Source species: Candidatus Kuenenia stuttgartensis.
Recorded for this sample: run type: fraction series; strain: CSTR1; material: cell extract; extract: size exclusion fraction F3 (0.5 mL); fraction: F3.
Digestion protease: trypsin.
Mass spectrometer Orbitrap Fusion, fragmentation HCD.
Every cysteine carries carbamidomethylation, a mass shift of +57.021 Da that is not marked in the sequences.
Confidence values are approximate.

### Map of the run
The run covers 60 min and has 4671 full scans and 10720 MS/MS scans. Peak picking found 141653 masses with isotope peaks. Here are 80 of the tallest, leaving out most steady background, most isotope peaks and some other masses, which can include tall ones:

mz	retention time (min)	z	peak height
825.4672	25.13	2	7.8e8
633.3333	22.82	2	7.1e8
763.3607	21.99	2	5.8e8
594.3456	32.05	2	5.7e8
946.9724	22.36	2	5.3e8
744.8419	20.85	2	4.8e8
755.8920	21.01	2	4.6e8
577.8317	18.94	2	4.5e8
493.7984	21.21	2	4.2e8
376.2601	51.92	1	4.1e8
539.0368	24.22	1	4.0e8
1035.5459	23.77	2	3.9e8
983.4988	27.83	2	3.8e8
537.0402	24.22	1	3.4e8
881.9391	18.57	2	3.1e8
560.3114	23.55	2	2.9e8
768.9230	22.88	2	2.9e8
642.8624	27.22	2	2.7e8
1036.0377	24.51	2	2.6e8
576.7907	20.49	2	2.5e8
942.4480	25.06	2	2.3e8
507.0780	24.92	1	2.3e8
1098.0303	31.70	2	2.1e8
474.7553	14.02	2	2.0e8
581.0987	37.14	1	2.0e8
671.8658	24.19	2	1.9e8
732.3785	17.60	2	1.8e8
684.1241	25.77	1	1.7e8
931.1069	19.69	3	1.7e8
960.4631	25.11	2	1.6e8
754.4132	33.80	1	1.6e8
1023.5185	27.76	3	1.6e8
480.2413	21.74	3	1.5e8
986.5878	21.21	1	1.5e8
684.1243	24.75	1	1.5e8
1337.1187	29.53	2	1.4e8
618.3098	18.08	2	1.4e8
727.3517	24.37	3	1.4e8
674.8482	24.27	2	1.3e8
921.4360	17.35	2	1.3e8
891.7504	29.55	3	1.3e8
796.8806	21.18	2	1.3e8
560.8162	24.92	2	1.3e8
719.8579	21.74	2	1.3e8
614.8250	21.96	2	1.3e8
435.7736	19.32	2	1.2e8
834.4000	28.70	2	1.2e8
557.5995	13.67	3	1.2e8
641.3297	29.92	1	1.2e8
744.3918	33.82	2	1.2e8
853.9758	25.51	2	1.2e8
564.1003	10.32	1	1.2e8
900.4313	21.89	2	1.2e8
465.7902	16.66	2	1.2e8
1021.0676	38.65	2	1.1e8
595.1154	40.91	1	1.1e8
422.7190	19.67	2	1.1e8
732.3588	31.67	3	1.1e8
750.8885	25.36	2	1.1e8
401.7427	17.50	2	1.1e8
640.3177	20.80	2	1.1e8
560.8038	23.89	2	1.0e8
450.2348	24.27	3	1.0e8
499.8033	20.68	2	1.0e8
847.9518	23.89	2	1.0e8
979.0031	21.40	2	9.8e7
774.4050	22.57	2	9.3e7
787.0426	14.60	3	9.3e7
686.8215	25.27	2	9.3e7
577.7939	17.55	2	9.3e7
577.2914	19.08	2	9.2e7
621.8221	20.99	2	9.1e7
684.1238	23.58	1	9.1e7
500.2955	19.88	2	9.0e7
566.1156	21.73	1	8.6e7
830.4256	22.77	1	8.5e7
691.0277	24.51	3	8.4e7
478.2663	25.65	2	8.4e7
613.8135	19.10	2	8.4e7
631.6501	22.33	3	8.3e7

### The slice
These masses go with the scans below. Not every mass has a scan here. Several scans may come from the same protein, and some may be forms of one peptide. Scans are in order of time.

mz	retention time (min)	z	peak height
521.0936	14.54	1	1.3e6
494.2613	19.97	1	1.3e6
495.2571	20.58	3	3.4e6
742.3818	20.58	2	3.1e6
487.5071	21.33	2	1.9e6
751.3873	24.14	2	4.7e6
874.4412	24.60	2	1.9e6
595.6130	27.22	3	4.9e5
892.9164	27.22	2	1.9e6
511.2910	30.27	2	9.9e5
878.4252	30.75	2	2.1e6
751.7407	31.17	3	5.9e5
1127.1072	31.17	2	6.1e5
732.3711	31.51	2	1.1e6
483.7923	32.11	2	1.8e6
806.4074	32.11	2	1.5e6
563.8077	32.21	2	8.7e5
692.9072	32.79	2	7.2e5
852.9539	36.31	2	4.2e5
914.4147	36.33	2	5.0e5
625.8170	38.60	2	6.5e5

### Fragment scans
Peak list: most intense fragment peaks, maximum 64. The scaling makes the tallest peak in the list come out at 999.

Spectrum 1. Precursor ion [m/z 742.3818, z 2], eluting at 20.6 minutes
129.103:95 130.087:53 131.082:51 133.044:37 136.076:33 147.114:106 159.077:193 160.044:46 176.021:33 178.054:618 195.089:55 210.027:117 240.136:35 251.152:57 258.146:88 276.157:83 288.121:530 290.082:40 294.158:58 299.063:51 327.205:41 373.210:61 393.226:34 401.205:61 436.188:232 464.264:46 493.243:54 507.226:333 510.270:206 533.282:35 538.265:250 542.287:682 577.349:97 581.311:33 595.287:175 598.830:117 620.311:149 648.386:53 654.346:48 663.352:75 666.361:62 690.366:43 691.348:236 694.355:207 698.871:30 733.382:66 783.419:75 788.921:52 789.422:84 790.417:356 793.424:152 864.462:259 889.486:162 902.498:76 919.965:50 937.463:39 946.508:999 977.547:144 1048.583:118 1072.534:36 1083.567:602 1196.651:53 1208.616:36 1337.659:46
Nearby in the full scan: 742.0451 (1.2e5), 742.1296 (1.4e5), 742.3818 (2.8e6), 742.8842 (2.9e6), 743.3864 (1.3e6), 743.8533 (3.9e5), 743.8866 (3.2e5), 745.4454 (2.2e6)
Candidate peptides: {"SAEIHGVVAIACEK": 0.99}
Protein: DUF116 domain-containing protein (KsCSTR_40260, Q1Q7Q0, Kuenenia stuttgartiensis)
Fragment matches:
946.508,y9
542.287,y10++
1083.567,y10
288.121,b3
790.417,y7
507.226,y4
864.462,b9
538.265,b5
691.348,y6
436.188,y3
694.355,b7
510.270,a5
159.077,b2
595.287,b6
889.486,y8
793.424,b8
620.311,y5
977.547,b10
1048.583,b11
598.830,y11++
147.114,y1
129.103,y1-H2O
258.146,y2-H2O
276.157,y2
663.352,y12++
733.382,p-H2O++
666.361,a7
401.205,b4
373.210,a4
294.158,internal-HGV
251.152,internal-IH
195.089,internal-HG
130.087,y1-NH3
1196.651,y11
131.082,a2
654.346,y12-H2O++
1337.659,b13
327.205,internal-GVVA
290.082,internal-CE
133.044,imm(C(cam))
1208.616,b12
533.282,y10-H2O++
393.226,internal-HGVV
698.871,y13++

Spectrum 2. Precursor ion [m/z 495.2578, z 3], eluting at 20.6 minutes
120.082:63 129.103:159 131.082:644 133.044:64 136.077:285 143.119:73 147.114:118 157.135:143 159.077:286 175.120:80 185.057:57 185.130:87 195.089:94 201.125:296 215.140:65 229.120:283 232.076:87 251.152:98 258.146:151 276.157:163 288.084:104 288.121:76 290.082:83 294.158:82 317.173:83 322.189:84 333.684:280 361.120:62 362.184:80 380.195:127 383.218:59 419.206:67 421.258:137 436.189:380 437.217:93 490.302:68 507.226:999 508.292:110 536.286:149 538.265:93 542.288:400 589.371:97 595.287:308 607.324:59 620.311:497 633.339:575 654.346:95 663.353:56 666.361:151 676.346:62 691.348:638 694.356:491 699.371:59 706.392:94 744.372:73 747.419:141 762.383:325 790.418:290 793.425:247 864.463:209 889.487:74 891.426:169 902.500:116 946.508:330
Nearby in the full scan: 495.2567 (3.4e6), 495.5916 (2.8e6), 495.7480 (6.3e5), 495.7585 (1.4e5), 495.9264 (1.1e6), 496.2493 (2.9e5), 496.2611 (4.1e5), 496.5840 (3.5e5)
The same neutral mass as scan 1, in a different charge state and at about the same time. Recurring here: that scan's y4, y5, y6, y7, y8, y9, y10++ and y12++.
Candidate peptides: {"SAEIHGVVAIACEK": 0.99}
Protein: DUF116 domain-containing protein (KsCSTR_40260, Q1Q7Q0, Kuenenia stuttgartiensis)
Fragment matches:
507.226,y4
131.082,a2
691.348,y6
620.311,y5
694.356,b7
542.288,y10++
436.189,y3
946.508,y9
595.287,b6
790.418,y7
159.077,b2
793.425,b8
864.463,b9
276.157,y2
129.103,y1-H2O
258.146,y2-H2O
666.361,a7
157.135,internal-AI-CO
380.195,internal-EIH
147.114,y1
251.152,internal-IH
654.346,y12-H2O++
195.089,internal-HG
538.265,b5
437.217,internal-EIHG
185.130,internal-AI
232.076,internal-AC
290.082,internal-CE
294.158,internal-HGV
362.184,internal-EIH-H2O
288.121,b3
889.487,y8
133.044,imm(C(cam))
676.346,b7-H2O
361.120,internal-ACE
663.353,y12++
Further peaks fit a co-eluting peptide: VEEPDVFR (2+, m/z 495.75): y1 175.120, b2 229.120, y2 322.189, y3 421.258, y4 536.286, y5 633.339, y6 762.383, y7 891.426

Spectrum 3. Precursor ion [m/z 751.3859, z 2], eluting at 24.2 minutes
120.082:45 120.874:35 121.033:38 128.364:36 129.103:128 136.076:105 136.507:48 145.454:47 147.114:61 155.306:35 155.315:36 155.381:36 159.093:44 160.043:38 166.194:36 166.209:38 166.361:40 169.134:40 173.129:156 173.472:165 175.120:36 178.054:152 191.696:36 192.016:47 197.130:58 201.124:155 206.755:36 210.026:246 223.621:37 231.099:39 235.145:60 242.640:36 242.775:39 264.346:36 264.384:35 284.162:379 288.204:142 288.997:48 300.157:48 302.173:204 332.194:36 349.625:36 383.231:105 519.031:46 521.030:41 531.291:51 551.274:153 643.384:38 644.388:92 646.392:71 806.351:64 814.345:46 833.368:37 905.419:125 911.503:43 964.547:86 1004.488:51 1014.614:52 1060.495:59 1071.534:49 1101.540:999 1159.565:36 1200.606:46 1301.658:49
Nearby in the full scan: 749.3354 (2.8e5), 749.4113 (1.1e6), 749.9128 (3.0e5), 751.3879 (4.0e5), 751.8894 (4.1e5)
Candidate peptides: {"SITVPVVCDQDIR": 0.99}
Protein: YbbR-like protein (KsCSTR_11510, Q1PYF6, Kuenenia stuttgartiensis)
Fragment matches:
1101.540,y9
284.162,b3-H2O
302.173,b3
173.129,a2
201.124,b2
551.274,y9++
288.204,y2
905.419,y7
383.231,b4-H2O
806.351,y6
197.130,internal-VP
1004.488,y8
531.291,y4
1301.658,y11
1200.606,y10
169.134,internal-VP-CO
175.120,y1

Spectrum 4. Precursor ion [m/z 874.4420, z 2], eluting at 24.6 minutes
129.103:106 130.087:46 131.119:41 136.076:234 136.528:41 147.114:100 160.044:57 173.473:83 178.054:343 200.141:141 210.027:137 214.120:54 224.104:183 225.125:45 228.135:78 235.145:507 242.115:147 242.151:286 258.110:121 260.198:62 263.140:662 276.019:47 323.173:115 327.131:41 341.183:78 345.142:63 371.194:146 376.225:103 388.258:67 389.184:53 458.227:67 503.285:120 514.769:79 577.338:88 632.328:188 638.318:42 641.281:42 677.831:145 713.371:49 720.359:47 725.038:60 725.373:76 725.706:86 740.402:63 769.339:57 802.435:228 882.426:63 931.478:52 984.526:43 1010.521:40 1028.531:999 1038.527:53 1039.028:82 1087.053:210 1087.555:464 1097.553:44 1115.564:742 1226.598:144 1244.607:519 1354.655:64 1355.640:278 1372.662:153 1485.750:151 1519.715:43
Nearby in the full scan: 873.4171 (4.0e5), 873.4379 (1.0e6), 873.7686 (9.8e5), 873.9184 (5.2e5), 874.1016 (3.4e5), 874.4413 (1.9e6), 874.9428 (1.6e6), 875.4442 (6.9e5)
Candidate peptides: {"YVIQESPEGIEDQIK": 0.99}
Protein: YbbR-like protein (KsCSTR_11510, Q1PYF6, Kuenenia stuttgartiensis)
Fragment matches:
1028.531,y9
1115.564,y10
263.140,b2
1244.607,y11
235.145,a2
242.151,internal-IQ
1355.640,y12-NH3
136.076,imm(Y)
802.435,y7
632.328,y5
1372.662,y12
1485.750,y13
371.194,internal-IQE
677.831,y12-H2O++
1226.598,y11-H2O
258.110,internal-QE
503.285,y4
129.103,y1-H2O
376.225,b3
147.114,y1
514.769,y9++
458.227,internal-IQES
388.258,y3
1354.655,y12-H2O
345.142,internal-QES
260.198,y2
931.478,y8
720.359,b6
130.087,y1-NH3
1097.553,y10-H2O
641.281,internal-PEGIED
327.131,internal-QES-H2O
1010.521,y9-H2O

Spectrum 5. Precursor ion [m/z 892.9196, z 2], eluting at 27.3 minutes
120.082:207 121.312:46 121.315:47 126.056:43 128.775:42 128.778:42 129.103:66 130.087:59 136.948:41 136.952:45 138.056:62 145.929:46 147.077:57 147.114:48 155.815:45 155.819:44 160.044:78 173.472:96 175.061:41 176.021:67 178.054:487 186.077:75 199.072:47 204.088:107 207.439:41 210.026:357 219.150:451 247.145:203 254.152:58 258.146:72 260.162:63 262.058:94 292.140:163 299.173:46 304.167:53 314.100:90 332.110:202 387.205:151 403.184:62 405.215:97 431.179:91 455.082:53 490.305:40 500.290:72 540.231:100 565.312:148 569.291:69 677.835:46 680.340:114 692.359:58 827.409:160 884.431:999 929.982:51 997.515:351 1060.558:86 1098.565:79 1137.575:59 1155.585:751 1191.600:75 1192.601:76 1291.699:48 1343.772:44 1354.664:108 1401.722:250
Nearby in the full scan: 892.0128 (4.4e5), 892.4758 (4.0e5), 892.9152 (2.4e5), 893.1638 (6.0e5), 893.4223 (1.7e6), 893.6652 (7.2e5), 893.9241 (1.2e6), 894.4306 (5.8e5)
Candidate peptides: {"DTDVYMDEVKEAIEK": 0.85}
Protein: DUF116 domain-containing protein (KsCSTR_40260, Q1Q7Q0, Kuenenia stuttgartiensis)
Fragment matches:
332.110,b3
1354.664,y11
431.179,b4
314.100,b3-H2O
1060.558,y9
1192.601,y10 M+1
1191.600,y10
258.146,y2-H2O
129.103,y1-H2O
403.184,a4
130.087,y1-NH3
147.114,y1
199.072,b2-H2O
677.835,y11++

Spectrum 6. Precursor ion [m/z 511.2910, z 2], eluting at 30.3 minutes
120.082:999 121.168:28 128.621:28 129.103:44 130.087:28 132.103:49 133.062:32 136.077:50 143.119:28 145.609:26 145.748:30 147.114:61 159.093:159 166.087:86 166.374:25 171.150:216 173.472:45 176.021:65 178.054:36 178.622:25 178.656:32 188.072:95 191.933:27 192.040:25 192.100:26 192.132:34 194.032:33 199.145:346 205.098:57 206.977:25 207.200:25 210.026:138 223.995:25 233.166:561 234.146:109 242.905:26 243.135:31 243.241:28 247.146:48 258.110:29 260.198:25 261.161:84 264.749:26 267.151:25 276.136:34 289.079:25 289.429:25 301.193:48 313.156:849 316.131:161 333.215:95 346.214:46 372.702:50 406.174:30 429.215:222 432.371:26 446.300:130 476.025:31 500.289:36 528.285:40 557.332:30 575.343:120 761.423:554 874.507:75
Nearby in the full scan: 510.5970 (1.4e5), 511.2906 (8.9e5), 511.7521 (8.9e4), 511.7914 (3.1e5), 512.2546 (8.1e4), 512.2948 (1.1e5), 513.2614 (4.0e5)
Candidate peptides: {"FLWELVSK": 0.99}
Protein: histidine kinase (KsCSTR_18970, Q1Q2E8, Kuenenia stuttgartiensis)
Fragment matches:
120.082,imm(F)
233.166,a2
761.423,y6
429.215,internal-LWE
316.131,internal-WE
159.093,imm(W)
446.300,y4
575.343,y5
234.146,y2
333.215,y3
261.161,b2
874.507,y7
147.114,y1
372.702,y6-NH3++
129.103,y1-H2O
528.285,internal-WELV
243.135,internal-EL
557.332,y5-H2O
130.087,y1-NH3

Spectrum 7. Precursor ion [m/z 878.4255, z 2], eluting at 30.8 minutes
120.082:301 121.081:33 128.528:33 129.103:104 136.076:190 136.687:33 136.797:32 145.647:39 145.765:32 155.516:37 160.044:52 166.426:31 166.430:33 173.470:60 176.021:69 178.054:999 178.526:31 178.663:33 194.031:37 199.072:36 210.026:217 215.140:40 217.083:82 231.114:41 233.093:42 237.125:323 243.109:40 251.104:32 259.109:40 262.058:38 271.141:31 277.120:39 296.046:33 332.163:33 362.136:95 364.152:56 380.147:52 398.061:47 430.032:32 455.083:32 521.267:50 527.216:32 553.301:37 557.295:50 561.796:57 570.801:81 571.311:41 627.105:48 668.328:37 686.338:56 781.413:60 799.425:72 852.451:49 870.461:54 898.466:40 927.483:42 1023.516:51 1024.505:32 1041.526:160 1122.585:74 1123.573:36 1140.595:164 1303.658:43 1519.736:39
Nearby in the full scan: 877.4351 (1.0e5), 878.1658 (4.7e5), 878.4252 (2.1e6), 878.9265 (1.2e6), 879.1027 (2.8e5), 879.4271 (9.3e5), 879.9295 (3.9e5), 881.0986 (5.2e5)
Candidate peptides: unknown

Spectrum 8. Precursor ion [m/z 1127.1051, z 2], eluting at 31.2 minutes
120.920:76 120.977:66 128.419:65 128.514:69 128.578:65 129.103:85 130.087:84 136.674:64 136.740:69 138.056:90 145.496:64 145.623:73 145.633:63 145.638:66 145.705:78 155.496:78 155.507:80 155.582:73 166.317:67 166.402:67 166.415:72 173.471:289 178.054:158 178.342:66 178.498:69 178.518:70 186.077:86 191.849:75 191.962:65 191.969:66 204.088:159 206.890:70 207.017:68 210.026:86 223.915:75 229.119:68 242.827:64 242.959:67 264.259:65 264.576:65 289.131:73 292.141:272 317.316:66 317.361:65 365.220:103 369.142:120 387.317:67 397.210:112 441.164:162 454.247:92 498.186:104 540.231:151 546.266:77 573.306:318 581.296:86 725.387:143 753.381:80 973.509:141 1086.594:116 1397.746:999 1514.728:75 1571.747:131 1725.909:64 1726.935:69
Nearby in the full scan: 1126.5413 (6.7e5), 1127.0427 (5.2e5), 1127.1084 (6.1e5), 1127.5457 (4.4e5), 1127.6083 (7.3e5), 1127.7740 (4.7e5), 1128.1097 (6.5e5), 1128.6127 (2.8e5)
Candidate peptides: {"EVVSINTIPVDIGGITVEQNR": 0.90}
Protein: YbbR-like protein (KsCSTR_11510, Q1PYF6, Kuenenia stuttgartiensis)
Fragment matches:
1397.746,y13
725.387,b7-H2O
973.509,y9
1086.594,y10
397.210,b4-H2O
546.266,y4
229.119,b2
1725.909,y16

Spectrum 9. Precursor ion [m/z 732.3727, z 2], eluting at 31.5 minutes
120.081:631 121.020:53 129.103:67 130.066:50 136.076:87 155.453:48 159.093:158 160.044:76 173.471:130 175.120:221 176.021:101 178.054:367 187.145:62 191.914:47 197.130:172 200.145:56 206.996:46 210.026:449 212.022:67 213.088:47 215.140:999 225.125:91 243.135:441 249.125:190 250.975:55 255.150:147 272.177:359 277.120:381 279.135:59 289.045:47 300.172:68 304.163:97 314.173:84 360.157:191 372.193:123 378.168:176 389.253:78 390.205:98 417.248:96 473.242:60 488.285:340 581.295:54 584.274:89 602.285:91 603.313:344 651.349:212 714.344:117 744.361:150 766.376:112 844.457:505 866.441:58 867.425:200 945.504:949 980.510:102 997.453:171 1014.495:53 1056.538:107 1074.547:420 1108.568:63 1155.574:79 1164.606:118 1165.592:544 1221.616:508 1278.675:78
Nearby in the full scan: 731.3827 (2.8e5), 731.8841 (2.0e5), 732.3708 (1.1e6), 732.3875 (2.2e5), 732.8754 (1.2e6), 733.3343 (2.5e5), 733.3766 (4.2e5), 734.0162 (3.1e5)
Candidate peptides: {"EIFETIQDALER": 0.99}
Protein: Cofactor modifying protein-like protein (cmo, A0A2C9CDP9, Kuenenia stuttgartiensis)
Fragment matches:
215.140,a2
945.504,y8
120.081,imm(F)
1221.616,y10
844.457,y7
243.135,b2
1074.547,y9
277.120,internal-FE
603.313,y5
488.285,y4
175.120,y1
360.157,internal-FET-H2O
249.125,internal-FE-CO
378.168,internal-FET
372.193,b3-H2O
714.344,y6-NH3
1056.538,y9-H2O
390.205,b3
304.163,y2
417.248,y3
225.125,b2-H2O
602.285,b5-H2O
314.173,internal-ALE
Further peaks fit a co-eluting peptide: WLGGALTNFDTIR (2+, m/z 732.38): b2 300.172, y3 389.253, y5 651.349, y7 866.441, y11 1164.606

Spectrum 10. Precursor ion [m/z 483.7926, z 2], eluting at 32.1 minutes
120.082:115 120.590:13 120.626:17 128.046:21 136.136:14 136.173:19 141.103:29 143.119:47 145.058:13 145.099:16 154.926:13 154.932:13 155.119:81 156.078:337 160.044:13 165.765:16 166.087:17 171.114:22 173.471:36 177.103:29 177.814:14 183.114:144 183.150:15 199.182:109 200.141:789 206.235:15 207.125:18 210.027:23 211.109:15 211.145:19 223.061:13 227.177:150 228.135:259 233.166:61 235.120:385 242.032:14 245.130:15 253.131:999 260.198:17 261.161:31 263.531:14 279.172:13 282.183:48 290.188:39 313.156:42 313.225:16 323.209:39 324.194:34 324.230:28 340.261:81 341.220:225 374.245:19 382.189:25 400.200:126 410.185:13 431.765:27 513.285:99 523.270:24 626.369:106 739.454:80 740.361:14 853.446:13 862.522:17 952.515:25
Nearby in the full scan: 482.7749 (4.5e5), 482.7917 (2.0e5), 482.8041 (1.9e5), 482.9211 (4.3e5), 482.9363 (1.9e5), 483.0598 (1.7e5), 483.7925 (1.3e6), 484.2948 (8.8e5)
Candidate peptides: {"NLLILFPH": 0.99}
Protein: DUF116 domain-containing protein (KsCSTR_40260, Q1Q7Q0, Kuenenia stuttgartiensis)
Fragment matches:
253.131,y2
200.141,a2
235.120,y2-H2O
156.078,y1
228.135,b2
341.220,b3
227.177,internal-LL
400.200,y3
120.082,imm(F)
199.182,internal-LL-CO
626.369,y5
513.285,y4
340.261,internal-LLI
739.454,y6
233.166,internal-LF-CO
323.209,b3-H2O
324.194,b3-NH3
261.161,internal-LF
382.189,y3-H2O
374.245,internal-ILF
313.225,a3
211.109,b2-NH3
245.130,internal-FP

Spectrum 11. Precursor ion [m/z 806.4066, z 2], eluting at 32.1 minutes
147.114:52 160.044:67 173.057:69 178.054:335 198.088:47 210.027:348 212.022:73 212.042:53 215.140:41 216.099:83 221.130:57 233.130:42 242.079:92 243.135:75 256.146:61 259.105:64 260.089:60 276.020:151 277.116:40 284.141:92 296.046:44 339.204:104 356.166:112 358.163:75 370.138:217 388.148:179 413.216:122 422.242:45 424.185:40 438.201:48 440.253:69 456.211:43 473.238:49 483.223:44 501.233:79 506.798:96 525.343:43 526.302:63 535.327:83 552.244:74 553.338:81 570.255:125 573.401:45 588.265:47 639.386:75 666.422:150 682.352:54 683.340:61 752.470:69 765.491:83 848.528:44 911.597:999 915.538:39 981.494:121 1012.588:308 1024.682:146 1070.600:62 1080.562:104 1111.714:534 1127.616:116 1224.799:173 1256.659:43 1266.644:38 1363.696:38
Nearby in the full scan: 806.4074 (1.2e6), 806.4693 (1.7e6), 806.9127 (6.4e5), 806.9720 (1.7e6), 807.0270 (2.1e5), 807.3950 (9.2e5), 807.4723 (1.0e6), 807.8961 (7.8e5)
Candidate peptides: {"TFPWVTESQEFLK": 0.85}
Protein: histidine kinase (KsCSTR_18970, Q1Q2E8, Kuenenia stuttgartiensis)
Fragment matches:
981.494,y8
1080.562,y9
221.130,a2
682.352,y11++
147.114,y1
1363.696,y11
1266.644,y10
Further peaks fit a co-eluting peptide: DGSQISIPLQTILVK (2+, m/z 806.47): b2 173.057, b3 260.089, b4 388.148, b5 501.233, y5 573.401, b6 588.265, y8 911.597, y9 1024.682, y10 1111.714, y11 1224.799

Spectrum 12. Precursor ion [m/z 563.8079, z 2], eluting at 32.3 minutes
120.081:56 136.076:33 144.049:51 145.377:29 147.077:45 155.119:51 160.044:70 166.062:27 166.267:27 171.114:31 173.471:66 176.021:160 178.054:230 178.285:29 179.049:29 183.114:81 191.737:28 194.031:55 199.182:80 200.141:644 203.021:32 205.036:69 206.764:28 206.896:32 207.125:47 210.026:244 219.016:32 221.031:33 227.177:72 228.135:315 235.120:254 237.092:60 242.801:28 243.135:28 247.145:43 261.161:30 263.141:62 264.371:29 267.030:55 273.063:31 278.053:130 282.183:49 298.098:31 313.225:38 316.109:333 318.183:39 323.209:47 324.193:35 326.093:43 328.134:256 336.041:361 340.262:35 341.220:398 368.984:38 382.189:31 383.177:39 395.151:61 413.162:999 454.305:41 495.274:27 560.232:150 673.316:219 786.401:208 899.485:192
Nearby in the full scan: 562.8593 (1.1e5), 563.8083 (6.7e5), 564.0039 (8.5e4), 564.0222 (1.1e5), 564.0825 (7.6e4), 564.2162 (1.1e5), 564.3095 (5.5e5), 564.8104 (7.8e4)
Relative to scan 10, this peptide measures about 160.03 Da heavier. Recurring here: that scan's b2 and b3. Shifted by that mass: scan 10's y1 to 316.109 (y2 here), y2 to 413.162 (y3 here), y3 to 560.232 (y4 here), y4 to 673.316 (y5 here), y5 to 786.401 (y6 here).
Candidate peptides: {"NLLILFPHC": 0.99}
Protein: DUF116 domain-containing protein (KsCSTR_40260, Q1Q7Q0, Kuenenia stuttgartiensis)
Fragment matches:
413.162,y3
200.141,a2
341.220,b3
316.109,y2
228.135,b2
235.120,internal-PH
673.316,y5
786.401,y6
899.485,y7
560.232,y4
199.182,internal-LL-CO
227.177,internal-LL
395.151,y3-H2O
120.081,imm(F)
207.125,internal-PH-CO
323.209,b3-H2O
454.305,b4
313.225,a3
324.193,b3-NH3
340.262,internal-LLI
298.098,y2-H2O
382.189,internal-FPH
261.161,internal-LF
179.049,y1
495.274,internal-LFPH

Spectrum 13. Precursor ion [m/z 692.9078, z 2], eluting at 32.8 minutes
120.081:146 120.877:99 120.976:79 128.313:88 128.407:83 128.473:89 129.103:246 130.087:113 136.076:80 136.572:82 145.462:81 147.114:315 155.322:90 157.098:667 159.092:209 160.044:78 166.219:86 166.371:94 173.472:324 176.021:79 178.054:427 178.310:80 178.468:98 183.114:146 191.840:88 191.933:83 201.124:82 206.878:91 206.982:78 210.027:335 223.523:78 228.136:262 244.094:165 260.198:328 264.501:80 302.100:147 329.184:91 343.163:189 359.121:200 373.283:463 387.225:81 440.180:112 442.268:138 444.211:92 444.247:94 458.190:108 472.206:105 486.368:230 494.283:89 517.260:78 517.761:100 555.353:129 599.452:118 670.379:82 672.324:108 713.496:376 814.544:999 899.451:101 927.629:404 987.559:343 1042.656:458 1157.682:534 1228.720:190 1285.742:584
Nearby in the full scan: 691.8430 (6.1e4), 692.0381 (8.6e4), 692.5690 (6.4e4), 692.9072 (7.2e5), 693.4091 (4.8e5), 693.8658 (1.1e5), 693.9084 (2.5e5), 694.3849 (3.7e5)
Candidate peptides: {"VGADDLTNLILLK": 0.99}
Protein: Putative N-acylneuraminate-9-phosphate synthase (KsCSTR_02250, A0A6G7GJS9, Kuenenia stuttgartiensis)
Fragment matches:
814.544,y7
157.098,b2
1285.742,y12
1157.682,y10
373.283,y3
1042.656,y9
927.629,y8
713.496,y6
260.198,y2
147.114,y1
228.136,b3
129.103,a2
486.368,y4
359.121,internal-GADD
1228.720,y11
343.163,b4
244.094,internal-GAD
302.100,internal-ADD
442.268,internal-LTNL
599.452,y5
130.087,y1-NH3
440.180,b5-H2O
672.324,b7
458.190,b5
899.451,b9
444.211,internal-DLTN
329.184,internal-LTN

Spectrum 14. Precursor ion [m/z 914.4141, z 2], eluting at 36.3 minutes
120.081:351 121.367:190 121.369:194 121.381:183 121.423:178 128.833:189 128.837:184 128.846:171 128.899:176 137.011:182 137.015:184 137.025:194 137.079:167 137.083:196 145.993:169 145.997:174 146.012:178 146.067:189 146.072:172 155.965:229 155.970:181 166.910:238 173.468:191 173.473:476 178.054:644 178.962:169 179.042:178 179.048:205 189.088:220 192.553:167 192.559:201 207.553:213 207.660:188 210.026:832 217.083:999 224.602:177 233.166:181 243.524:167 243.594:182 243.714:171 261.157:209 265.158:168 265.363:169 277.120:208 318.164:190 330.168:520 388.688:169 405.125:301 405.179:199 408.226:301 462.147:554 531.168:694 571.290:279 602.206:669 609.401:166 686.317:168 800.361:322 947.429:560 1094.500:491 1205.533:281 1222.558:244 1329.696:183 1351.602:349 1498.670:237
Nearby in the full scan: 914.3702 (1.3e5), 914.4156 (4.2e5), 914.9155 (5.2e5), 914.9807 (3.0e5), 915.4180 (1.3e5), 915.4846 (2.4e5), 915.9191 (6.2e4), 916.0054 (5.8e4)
Candidate peptides: {"SELFEQFFNDYFNK": 0.99}
Protein: Putative serine proteinase DegP (degP, Q1Q2S7, Kuenenia stuttgartiensis)
Fragment matches:
217.083,b2
947.429,y7
330.168,b3
1094.500,y8
120.081,imm(F)
1351.602,y10
800.361,y6
408.226,y3
1205.533,y9-NH3
571.290,y4
1222.558,y9
1498.670,y11
189.088,a2
261.157,y2
405.179,internal-FEQ
686.317,y5

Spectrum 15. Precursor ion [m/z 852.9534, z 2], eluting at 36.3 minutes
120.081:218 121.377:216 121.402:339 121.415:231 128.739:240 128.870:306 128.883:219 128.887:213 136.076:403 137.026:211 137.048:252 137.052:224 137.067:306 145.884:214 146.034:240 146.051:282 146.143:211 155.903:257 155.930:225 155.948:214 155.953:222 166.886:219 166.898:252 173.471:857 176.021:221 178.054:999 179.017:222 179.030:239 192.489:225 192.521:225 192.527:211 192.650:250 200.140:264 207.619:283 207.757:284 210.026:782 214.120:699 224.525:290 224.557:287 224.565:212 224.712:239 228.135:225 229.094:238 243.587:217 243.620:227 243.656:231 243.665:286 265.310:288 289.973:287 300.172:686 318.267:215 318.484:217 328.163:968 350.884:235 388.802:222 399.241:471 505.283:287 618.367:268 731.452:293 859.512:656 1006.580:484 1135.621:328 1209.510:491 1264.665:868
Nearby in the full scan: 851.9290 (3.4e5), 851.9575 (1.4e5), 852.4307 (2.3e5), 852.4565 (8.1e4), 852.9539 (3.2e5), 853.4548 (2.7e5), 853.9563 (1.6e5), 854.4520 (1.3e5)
Candidate peptides: {"VNNIEEFGALLNLMK": 0.99}
Protein: Putative serine proteinase DegP (degP, Q1Q2S7, Kuenenia stuttgartiensis)
Fragment matches:
328.163,b3
1264.665,y11
214.120,b2
859.512,y8
1006.580,y9
1135.621,y10
731.452,y6
505.283,y4
618.367,y5
120.081,imm(F)

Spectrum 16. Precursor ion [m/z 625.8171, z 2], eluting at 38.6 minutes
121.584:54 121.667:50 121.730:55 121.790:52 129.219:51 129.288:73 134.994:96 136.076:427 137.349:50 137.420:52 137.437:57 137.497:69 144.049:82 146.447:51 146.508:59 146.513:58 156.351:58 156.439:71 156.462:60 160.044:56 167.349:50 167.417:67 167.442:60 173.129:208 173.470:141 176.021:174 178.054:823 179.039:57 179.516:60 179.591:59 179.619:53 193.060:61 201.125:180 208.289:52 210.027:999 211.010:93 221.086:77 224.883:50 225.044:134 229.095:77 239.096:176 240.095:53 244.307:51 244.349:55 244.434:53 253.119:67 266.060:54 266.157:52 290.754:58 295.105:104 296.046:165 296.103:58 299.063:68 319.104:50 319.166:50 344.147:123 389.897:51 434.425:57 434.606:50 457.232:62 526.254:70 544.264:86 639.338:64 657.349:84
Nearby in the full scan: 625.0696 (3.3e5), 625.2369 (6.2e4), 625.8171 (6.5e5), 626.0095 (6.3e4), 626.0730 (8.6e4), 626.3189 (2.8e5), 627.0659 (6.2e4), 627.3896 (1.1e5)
Candidate peptides: {"SLIDDIINNYA": 0.65}
Protein: Similar to catabolite gene activator (CAMP receptor protein, cAMP-regulatory protein) (crp, Q1PVG3, Kuenenia stuttgartiensis), if the peptide is right
Fragment matches:
136.076,imm(Y)
173.129,a2
201.125,b2
544.264,b5
657.349,b6
526.254,b5-H2O
253.119,y2
639.338,b6-H2O

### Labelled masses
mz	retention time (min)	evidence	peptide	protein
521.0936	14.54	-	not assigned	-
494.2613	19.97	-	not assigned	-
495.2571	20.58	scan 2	SAEIHGVVAIACEK	DUF116 domain-containing protein (Q1Q7Q0)
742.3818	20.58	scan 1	SAEIHGVVAIACEK	DUF116 domain-containing protein (Q1Q7Q0)
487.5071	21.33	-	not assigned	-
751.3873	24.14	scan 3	SITVPVVCDQDIR	YbbR-like protein (Q1PYF6)
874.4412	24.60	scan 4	YVIQESPEGIEDQIK	YbbR-like protein (Q1PYF6)
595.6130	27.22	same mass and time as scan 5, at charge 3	DTDVYMDEVKEAIEK	DUF116 domain-containing protein (Q1Q7Q0)
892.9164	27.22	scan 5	DTDVYMDEVKEAIEK	DUF116 domain-containing protein (Q1Q7Q0)
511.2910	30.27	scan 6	FLWELVSK	histidine kinase (Q1Q2E8)
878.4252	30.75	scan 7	not assigned	-
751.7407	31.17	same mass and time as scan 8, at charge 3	EVVSINTIPVDIGGITVEQNR	YbbR-like protein (Q1PYF6)
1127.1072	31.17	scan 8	EVVSINTIPVDIGGITVEQNR	YbbR-like protein (Q1PYF6)
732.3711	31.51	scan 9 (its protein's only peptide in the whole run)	EIFETIQDALER	cmo (rests on one peptide)
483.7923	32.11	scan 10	NLLILFPH	DUF116 domain-containing protein (Q1Q7Q0)
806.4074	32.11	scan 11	TFPWVTESQEFLK	histidine kinase (Q1Q2E8)
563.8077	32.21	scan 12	NLLILFPHC	DUF116 domain-containing protein (Q1Q7Q0)
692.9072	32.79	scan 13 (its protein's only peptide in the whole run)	VGADDLTNLILLK	Putative N-acylneuraminate-9-phosphate synthase (A0A6G7GJS9) (rests on one peptide)
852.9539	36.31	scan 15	VNNIEEFGALLNLMK	degP
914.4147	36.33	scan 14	SELFEQFFNDYFNK	degP
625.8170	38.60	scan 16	SLIDDIINNYA (uncertain)	crp, if the peptide is right

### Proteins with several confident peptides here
- Scans 1, 2, 5, 10 and 12: 4 peptides of DUF116 domain-containing protein (KsCSTR_40260, Q1Q7Q0, Kuenenia stuttgartiensis). These scans cover residues 27-35, 89-102 and 130-144 of its 147 residues.
- Scans 3, 4 and 8: 3 peptides of YbbR-like protein (KsCSTR_11510, Q1PYF6, Kuenenia stuttgartiensis). These scans cover residues 86-100, 175-195 and 215-227 of its 336 residues.
- Scans 6 and 11: 2 peptides of histidine kinase (KsCSTR_18970, Q1Q2E8, Kuenenia stuttgartiensis). These scans cover residues 97-104 and 585-597 of its 1110 residues.
- Scans 14 and 15: 2 peptides of Putative serine proteinase DegP (degP, Q1Q2S7, Kuenenia stuttgartiensis). These scans cover residues 73-86 and 425-439 of its 466 residues.